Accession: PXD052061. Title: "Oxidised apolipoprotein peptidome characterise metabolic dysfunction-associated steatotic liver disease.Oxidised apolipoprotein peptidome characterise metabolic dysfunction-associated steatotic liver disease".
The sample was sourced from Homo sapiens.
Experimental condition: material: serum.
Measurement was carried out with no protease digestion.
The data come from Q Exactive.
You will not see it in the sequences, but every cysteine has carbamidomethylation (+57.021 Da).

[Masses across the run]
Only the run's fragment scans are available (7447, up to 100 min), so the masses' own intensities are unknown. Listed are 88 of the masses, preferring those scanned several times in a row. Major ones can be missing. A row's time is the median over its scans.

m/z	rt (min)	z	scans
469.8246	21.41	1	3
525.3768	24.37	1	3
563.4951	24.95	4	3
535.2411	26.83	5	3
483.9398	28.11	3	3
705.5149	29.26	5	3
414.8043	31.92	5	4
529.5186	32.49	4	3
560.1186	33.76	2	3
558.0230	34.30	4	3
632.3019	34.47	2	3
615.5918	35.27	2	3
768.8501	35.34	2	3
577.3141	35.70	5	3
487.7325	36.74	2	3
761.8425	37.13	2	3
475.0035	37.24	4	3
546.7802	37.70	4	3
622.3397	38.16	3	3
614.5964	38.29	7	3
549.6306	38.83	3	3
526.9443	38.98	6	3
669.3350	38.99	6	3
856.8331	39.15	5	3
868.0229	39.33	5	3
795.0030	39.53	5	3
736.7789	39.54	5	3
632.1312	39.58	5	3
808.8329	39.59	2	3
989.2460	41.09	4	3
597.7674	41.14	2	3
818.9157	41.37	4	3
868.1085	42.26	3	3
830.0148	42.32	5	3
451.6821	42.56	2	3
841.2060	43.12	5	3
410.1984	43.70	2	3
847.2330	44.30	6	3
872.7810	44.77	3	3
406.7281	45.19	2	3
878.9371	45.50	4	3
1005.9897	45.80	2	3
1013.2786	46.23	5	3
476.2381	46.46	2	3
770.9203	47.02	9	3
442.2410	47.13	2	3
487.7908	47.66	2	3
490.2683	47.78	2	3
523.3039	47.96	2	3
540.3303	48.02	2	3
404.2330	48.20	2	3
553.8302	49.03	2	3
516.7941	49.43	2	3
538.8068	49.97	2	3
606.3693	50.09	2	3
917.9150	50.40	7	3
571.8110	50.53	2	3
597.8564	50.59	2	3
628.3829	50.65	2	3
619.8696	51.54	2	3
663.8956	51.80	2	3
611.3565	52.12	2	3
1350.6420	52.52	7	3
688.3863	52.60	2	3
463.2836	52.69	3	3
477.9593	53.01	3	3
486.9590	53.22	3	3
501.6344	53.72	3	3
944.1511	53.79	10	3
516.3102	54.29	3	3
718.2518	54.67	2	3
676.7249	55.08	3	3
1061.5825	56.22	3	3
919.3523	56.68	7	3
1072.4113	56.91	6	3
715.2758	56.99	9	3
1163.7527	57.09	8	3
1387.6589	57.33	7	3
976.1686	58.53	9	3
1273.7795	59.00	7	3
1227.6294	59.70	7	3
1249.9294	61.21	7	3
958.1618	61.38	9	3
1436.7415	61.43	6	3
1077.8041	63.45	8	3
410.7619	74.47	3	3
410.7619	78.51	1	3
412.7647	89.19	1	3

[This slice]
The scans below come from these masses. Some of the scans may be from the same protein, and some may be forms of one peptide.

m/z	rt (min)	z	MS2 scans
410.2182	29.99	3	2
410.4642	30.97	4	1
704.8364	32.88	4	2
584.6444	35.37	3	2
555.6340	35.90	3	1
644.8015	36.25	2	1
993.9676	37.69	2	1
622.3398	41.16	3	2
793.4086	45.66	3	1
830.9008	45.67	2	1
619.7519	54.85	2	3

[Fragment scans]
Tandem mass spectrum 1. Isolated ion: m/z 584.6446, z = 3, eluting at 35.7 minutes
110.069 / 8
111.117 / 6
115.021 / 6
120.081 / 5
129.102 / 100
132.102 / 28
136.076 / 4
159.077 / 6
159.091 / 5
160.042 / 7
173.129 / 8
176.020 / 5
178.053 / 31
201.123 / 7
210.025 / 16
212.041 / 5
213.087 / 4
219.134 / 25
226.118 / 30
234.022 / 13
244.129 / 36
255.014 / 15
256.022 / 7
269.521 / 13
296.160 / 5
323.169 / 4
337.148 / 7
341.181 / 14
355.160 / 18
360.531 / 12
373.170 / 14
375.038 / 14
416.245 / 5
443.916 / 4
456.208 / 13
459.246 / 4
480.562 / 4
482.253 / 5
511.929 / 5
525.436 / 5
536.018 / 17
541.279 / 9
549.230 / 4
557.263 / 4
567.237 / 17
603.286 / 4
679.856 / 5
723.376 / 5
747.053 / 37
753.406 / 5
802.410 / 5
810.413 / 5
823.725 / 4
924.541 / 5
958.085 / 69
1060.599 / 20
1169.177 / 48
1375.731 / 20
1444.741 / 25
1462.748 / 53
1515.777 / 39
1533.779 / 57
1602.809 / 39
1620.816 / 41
Putative peptide: SSKITHRIHWESASL
Match probability: 90%
From: Complement C3 (C3, P01024)
Annotated peaks: 110.069 [H immonium]; 132.102 [y_1]; 159.091 [W immonium]; 201.123 [y_2-H2O]; 219.134 [y_2]; 416.245 [b_4]; 541.279 [y_9-NH3++]; 679.856 [b_11-NH3++]; 723.376 [b_12-NH3++]; 802.410 [b_14-NH3++]; 1060.599 [b_9]; 1375.731 [b_11]; 1444.741 [b_12-H2O]; 1462.748 [b_12]; 1515.777 [b_13-H2O]; 1533.779 [b_13]; 1602.809 [b_14-H2O]; 1620.816 [b_14]

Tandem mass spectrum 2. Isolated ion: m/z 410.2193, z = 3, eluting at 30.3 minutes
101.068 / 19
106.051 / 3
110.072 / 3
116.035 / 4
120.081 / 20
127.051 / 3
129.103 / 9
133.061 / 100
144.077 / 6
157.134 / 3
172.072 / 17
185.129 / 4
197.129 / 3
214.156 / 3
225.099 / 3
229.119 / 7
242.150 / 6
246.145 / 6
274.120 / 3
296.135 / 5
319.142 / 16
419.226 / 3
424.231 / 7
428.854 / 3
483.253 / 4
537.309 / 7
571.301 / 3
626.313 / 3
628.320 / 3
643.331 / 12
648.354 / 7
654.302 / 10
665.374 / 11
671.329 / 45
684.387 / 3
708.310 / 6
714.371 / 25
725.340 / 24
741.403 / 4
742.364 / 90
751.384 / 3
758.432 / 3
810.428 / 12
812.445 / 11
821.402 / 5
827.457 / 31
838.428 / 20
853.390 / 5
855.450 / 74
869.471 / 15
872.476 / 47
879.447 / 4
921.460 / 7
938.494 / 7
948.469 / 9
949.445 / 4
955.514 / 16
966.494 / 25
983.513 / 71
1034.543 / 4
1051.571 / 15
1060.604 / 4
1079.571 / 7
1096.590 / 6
Putative peptide: NGFKSHALQLN
Match probability: 95%
From: Complement C4-A (C4A, P0C0L4) (or a close relative)
Annotated peaks: 110.072 [H immonium]; 116.035 [y_1-NH3]; 120.081 [F immonium]; 133.061 [y_1]; 144.077 [a_2]; 157.134 [int. AL-CO]; 172.072 [b_2]; 185.129 [int. AL]; 214.156 [int. LQ-CO]; 225.099 [int. SH]; 229.119 [y_2-NH3]; 242.150 [int. LQ]; 246.145 [y_2]; 296.135 [int. SHA]; 319.142 [b_3]; 419.226 [b_8-H2O++]; 424.231 [int. KSHA]; 483.253 [b_9-H2O++]; 643.331 [a_6]; 654.302 [b_6-NH3]; 671.329 [b_6]; 714.371 [a_7]; 725.340 [b_7-NH3]; 742.364 [b_7]; 827.457 [a_8]; 838.428 [b_8-NH3]; 855.450 [b_8]; 955.514 [a_9]; 983.513 [b_9]; 1079.571 [b_10-NH3]; 1096.590 [b_10]

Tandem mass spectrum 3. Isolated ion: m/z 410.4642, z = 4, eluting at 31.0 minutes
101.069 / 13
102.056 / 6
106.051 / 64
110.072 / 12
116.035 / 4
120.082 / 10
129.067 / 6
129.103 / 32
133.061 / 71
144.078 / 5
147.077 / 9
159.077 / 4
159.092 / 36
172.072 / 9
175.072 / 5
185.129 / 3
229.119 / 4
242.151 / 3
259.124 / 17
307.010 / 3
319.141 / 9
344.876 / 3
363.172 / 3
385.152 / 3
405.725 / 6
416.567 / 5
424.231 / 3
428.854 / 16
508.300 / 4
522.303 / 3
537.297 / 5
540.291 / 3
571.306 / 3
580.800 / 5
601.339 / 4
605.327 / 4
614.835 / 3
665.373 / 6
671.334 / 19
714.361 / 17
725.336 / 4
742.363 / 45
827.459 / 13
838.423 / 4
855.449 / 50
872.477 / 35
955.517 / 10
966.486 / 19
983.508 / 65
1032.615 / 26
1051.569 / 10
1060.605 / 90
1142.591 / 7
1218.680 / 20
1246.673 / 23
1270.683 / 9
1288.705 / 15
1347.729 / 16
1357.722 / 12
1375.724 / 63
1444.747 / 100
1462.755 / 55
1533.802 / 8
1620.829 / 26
Relative to scan 1, the neutral mass is about 113.08 Da lighter. The peaks in common include scan 1's b_9, b_11, b_12 and b_13. Shifted by that mass: that scan's y_2 to 106.051 (y_1 here).
Putative peptide: SSKITHRIHWESAS
Match probability: 99%
From: Complement C3 (C3, P01024)
Annotated peaks: 102.056 [E immonium]; 106.051 [y_1]; 110.072 [H immonium]; 147.077 [a_2]; 159.077 [y_2-H2O]; 159.092 [W immonium]; 175.072 [b_2]; 405.725 [b_7++]; 508.300 [int. ITHR]; 614.835 [b_10-H2O++]; 1032.615 [a_9]; 1060.605 [b_9]; 1218.680 [a_10]; 1246.673 [b_10]; 1347.729 [a_11]; 1357.722 [b_11-H2O]; 1375.724 [b_11]; 1444.747 [b_12-H2O]; 1462.755 [b_12]; 1533.802 [b_13]

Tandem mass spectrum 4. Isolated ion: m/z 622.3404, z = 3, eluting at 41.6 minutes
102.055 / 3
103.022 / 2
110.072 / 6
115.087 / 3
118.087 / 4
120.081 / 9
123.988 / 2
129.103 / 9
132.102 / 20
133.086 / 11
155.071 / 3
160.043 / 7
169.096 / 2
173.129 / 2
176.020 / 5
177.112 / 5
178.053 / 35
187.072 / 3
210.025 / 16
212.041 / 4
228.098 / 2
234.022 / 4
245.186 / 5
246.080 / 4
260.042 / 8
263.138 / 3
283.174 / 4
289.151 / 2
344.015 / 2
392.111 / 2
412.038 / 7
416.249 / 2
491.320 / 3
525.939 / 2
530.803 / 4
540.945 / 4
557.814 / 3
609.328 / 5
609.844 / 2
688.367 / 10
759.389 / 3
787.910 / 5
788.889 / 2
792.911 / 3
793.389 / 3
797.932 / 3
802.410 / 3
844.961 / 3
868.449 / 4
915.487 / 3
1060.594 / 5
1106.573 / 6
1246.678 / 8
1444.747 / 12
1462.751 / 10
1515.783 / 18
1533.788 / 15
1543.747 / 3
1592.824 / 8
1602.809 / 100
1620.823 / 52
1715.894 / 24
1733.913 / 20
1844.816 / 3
Compared with scan 1, this peptide measures about 113.09 Da heavier. Shared peaks include scan 1's b_4, b_9, b_12, b_13, b_14 and y_1.
Putative peptide: SSKITHRIHWESASLL
Match probability: 99%
From: Complement C3 (C3, P01024)
Annotated peaks: 102.055 [E immonium]; 110.072 [H immonium]; 132.102 [y_1]; 245.186 [y_2]; 416.249 [b_4]; 530.803 [b_9++]; 688.367 [b_11++]; 802.410 [b_14-NH3++]; 1060.594 [b_9]; 1246.678 [b_10]; 1444.747 [b_12-H2O]; 1462.751 [b_12]; 1515.783 [b_13-H2O]; 1533.788 [b_13]; 1592.824 [a_14]; 1602.809 [b_14-H2O]; 1620.823 [b_14]; 1715.894 [b_15-H2O]; 1733.913 [b_15]

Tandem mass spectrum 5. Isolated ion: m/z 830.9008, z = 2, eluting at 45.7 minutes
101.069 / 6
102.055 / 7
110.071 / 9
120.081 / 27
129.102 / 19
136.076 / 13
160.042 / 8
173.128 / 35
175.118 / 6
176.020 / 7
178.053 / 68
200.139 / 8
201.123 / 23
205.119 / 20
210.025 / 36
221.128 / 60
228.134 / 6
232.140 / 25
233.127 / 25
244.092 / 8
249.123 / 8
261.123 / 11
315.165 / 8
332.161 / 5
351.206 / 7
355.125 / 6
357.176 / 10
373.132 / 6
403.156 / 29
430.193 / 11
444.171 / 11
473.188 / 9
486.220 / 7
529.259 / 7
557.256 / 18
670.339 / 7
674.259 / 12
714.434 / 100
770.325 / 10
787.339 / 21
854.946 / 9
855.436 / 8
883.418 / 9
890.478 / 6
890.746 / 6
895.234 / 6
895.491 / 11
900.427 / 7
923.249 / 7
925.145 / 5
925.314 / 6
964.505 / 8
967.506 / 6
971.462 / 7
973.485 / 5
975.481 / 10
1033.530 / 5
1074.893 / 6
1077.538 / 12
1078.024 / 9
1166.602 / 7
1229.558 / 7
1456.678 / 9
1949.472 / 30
Putative peptide: SNLDEDIIAEENIVS
Match probability: 90%
From: Complement C3 (C3, P01024)
Annotated peaks: 102.055 [E immonium]; 205.119 [y_2]; 315.165 [b_3]; 430.193 [b_4]; 674.259 [b_6]; 770.325 [b_7-NH3]; 787.339 [b_7]; 900.427 [b_8]; 971.462 [b_9]; 1229.558 [b_11]; 1456.678 [b_13]

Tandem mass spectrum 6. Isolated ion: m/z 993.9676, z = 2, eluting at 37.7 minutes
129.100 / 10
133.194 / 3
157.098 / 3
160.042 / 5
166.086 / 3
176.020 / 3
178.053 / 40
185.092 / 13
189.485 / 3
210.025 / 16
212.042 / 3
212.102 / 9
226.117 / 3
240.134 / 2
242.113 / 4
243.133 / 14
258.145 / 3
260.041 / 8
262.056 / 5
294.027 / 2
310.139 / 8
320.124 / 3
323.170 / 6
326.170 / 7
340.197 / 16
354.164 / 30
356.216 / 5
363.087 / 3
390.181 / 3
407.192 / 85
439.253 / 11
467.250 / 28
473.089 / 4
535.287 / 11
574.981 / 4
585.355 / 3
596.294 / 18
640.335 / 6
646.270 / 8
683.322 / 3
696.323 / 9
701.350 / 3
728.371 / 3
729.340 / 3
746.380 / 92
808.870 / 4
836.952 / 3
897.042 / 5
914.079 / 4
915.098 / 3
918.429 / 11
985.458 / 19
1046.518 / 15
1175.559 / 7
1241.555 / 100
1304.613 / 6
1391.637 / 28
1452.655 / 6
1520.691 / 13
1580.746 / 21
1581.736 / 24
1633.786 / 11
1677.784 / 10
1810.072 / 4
Putative peptide: [-17.0265]-QEILESEEKGDPNKPSGF
Match probability: 99%
From: PDZ and LIM domain protein 1 (PDLIM1, O00151)
Annotated peaks: 157.098 [int. PS-CO]; 166.086 [y_1]; 185.092 [int. PS]; 212.102 [int. PN]; 240.134 [int. EK-H2O]; 242.113 [int. PSG]; 243.133 [int. EI]; 258.145 [int. EK]; 310.139 [y_3]; 326.170 [a_3]; 340.197 [int. PNK]; 354.164 [b_3]; 356.216 [int. EIL]; 407.192 [y_4]; 439.253 [a_4]; 467.250 [b_4]; 535.287 [y_5]; 596.294 [b_5]; 683.322 [b_6]; 696.323 [y_13++]; 728.371 [y_7-H2O]; 746.380 [y_7]; 808.870 [y_15-NH3++]; 918.429 [y_9]; 985.458 [precursor-NH3++]; 1046.518 [y_10]; 1175.559 [y_11]; 1241.555 [b_11]; 1304.613 [y_12]; 1391.637 [y_13]; 1452.655 [b_13]; 1520.691 [y_14]; 1580.746 [b_14]; 1581.736 [b_14 13C]; 1633.786 [y_15]; 1677.784 [b_15]

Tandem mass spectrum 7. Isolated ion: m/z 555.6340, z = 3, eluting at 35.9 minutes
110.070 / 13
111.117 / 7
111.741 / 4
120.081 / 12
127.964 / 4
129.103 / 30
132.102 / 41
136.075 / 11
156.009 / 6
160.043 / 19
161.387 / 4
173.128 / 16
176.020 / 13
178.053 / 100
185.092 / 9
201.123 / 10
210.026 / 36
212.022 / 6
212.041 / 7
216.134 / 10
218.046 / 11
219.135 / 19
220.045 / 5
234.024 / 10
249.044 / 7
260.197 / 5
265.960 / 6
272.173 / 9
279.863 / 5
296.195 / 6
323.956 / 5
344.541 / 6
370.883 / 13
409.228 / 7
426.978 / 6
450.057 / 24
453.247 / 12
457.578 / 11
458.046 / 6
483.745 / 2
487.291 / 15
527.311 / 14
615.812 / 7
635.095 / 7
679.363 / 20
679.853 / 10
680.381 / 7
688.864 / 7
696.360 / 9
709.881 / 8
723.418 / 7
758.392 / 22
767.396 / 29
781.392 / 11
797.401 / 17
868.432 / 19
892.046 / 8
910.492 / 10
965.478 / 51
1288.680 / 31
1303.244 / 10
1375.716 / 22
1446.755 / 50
Compared with scan 1, this peptide measures about 87.03 Da lighter. The peaks in common include that scan's y_1 and y_2. Shifted by that mass: scan 1's b_11 to 1288.680 (b_10 here), b_12 to 1375.716 (b_11 here), b_13 to 1446.755 (b_12 here).
Putative peptide: SKITHRIHWESASL
Match probability: 99%
From: Complement C3 (C3, P01024)
Annotated peaks: 110.070 [H immonium]; 132.102 [y_1]; 201.123 [y_2-H2O]; 216.134 [b_2]; 219.135 [y_2]; 487.291 [b_8++]; 679.363 [b_11-H2O++]; 679.853 [b_11-NH3++]; 723.418 [b_6]; 758.392 [b_13-H2O++]; 767.396 [b_13++]; 1288.680 [b_10]; 1375.716 [b_11]; 1446.755 [b_12]

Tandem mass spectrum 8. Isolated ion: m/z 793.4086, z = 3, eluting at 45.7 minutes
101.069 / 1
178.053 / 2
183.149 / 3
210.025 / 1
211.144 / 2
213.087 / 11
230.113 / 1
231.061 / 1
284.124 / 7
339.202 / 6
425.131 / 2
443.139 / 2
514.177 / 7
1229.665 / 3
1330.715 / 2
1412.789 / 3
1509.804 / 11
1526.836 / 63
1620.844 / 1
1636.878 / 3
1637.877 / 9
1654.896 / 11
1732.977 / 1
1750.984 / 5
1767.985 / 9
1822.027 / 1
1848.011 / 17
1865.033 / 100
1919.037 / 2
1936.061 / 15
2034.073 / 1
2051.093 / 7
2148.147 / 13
Putative peptide: DDPDAPLQPVTPLQLFEGRRN
Match probability: 90%
From: Complement C4-A (C4A, P0C0L4) (or a close relative)
Annotated peaks: 101.069 [Q immonium]; 183.149 [int. PL-CO]; 211.144 [int. PL]; 213.087 [int. DP]; 231.061 [b_2]; 284.124 [int. PDA]; 339.202 [int. PLQ]; 425.131 [b_4-H2O]; 443.139 [b_4]; 514.177 [b_5]; 1229.665 [y_10]; 1330.715 [y_11]; 1509.804 [y_13-NH3]; 1526.836 [y_13]; 1636.878 [y_14-H2O]; 1637.877 [y_14-NH3]; 1654.896 [y_14]; 1767.985 [y_15]; 1848.011 [y_16-NH3]; 1865.033 [y_16]; 1919.037 [y_17-NH3]; 1936.061 [y_17]; 2034.073 [y_18-NH3]; 2051.093 [y_18]; 2148.147 [y_19]

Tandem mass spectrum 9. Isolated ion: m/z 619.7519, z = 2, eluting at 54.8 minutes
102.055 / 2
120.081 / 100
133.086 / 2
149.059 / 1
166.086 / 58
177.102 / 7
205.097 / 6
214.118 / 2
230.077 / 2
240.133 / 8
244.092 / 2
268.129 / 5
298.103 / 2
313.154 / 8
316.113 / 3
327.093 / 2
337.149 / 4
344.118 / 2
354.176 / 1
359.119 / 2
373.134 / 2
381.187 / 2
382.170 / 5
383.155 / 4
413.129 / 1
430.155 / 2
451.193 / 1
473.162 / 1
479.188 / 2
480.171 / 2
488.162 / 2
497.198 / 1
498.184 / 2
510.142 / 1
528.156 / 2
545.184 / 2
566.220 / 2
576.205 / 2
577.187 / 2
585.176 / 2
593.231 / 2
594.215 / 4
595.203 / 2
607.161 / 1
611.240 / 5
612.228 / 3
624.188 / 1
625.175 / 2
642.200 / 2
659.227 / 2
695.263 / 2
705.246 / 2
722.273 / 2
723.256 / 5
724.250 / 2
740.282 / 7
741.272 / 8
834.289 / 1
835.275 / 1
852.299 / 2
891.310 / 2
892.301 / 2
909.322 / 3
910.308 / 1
Putative peptide: [-17.0265]-QGVNDNEEGFF
Match probability: 99%
From: Fibrinogen beta chain (FGB, P02675)
Annotated peaks: 102.055 [E immonium]; 120.081 [F immonium]; 166.086 [y_1]; 177.102 [int. GF-CO]; 205.097 [int. GF]; 214.118 [int. VN]; 230.077 [int. ND]; 240.133 [a_3]; 244.092 [int. NE]; 268.129 [b_3]; 298.103 [int. EEG-H2O]; 313.154 [y_2]; 316.113 [int. EEG]; 344.118 [int. NDN]; 354.176 [a_4]; 359.119 [int. DNE]; 373.134 [int. NEE]; 382.170 [b_4]; 430.155 [int. NEEG]; 473.162 [int. NDNE]; 479.188 [b_5-H2O]; 480.171 [b_5-NH3]; 488.162 [int. DNEE]; 497.198 [b_5]; 593.231 [b_6-H2O]; 594.215 [b_6-NH3]; 611.240 [b_6]; 722.273 [b_7-H2O]; 723.256 [b_7-NH3]; 740.282 [b_7]; 852.299 [b_8-NH3]; 909.322 [b_9-NH3]

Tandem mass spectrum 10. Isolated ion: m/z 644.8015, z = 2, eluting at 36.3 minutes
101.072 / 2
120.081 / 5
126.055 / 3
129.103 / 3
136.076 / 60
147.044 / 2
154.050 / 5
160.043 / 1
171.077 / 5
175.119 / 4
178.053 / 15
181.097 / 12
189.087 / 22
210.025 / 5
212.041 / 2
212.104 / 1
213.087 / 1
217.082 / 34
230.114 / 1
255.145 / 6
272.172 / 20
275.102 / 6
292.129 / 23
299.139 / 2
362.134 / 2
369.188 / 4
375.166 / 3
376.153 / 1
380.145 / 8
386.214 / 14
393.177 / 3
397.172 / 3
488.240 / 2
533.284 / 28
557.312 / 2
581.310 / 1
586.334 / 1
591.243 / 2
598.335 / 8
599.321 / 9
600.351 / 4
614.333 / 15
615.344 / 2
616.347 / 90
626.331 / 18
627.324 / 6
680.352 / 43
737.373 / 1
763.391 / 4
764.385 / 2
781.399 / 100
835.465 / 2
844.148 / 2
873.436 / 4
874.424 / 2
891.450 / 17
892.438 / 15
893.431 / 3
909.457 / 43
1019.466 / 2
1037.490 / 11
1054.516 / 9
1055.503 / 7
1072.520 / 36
Putative peptide: SEYQTFFNPR
Match probability: 99%
From: Prothrombin (F2, P00734)
Annotated peaks: 101.072 [Q immonium]; 120.081 [F immonium]; 136.076 [Y immonium]; 175.119 [y_1]; 189.087 [a_2]; 212.104 [int. NP]; 217.082 [b_2]; 230.114 [int. QT]; 255.145 [y_2-NH3]; 272.172 [y_2]; 292.129 [int. YQ]; 362.134 [b_3-H2O]; 369.188 [y_3-NH3]; 375.166 [int. YQT-H2O]; 380.145 [b_3]; 386.214 [y_3]; 393.177 [int. YQT]; 533.284 [y_4]; 591.243 [b_5-H2O]; 680.352 [y_5]; 763.391 [y_6-H2O]; 781.399 [y_6]; 891.450 [y_7-H2O]; 892.438 [y_7-NH3]; 909.457 [y_7]; 1054.516 [y_8-H2O]; 1055.503 [y_8-NH3]; 1072.520 [y_8]

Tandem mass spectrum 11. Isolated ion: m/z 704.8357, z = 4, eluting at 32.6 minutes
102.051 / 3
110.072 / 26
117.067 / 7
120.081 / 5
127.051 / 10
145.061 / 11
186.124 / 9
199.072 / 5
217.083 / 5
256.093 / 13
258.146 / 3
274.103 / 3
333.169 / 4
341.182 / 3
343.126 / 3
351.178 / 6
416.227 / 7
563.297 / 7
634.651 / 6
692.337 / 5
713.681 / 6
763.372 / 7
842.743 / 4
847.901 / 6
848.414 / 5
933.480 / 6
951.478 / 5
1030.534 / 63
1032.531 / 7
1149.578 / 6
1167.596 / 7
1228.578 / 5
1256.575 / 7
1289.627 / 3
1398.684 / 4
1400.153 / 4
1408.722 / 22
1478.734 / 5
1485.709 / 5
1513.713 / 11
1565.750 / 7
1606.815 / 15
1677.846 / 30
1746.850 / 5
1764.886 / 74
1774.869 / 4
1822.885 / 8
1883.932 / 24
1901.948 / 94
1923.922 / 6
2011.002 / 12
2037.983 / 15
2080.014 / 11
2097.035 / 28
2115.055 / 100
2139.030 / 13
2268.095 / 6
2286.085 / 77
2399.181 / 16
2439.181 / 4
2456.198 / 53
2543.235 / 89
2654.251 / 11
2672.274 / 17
Putative peptide: GSESAVFHGFFSM[+15.9949]PEMRCQKLELL
Match probability: 35%
Other candidates: GSESAVFHGFFSMPEM[+15.9949]RCQKLELL 25%
From: Integrin alpha-3 (ITGA3, P26006), if the peptide is right
Annotated peaks, taking the likeliest candidate: 110.072 [H immonium]; 117.067 [a_2]; 120.081 [F immonium]; 127.051 [b_2-H2O]; 145.061 [b_2]; 256.093 [b_3-H2O]; 258.146 [int. SAV]; 274.103 [b_3]; 343.126 [b_4-H2O]; 713.681 [y_17+++]; 848.414 [y_21+++]; 2139.030 [y_17]; 2268.095 [y_18-H2O]; 2286.085 [y_18]; 2439.181 [y_20-NH3]; 2456.198 [y_20]; 2543.235 [y_21]; 2654.251 [y_22-H2O]; 2672.274 [y_22]

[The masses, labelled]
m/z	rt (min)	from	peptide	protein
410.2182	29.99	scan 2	NGFKSHALQLN	C4A (or a close relative)
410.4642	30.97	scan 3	SSKITHRIHWESAS	C3
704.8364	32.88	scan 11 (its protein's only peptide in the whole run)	GSESAVFHGFFSM[+15.9949]PEMRCQKLELL (only a guess)	ITGA3, if the peptide is right (rests on one peptide)
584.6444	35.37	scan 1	SSKITHRIHWESASL	C3
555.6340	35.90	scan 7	SKITHRIHWESASL	C3
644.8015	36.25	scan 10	SEYQTFFNPR	F2
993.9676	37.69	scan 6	[-17.0265]-QEILESEEKGDPNKPSGF	PDLIM1
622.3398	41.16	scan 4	SSKITHRIHWESASLL	C3
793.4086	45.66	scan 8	DDPDAPLQPVTPLQLFEGRRN	C4A (or a close relative)
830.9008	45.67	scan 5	SNLDEDIIAEENIVS	C3
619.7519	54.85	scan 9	[-17.0265]-QGVNDNEEGFF	FGB

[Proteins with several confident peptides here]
- Scans 1, 3, 4, 5 and 7: 5 peptides of Complement C3 (C3, P01024). These scans cover residues 749-763 and 1304-1319 of its 1663 residues.
- Scans 2 and 8: 2 peptides of Complement C4-A (C4A, P0C0L4). These scans cover residues 1337-1347 and 1429-1449 of its 1744 residues. Each could also come from a close relative.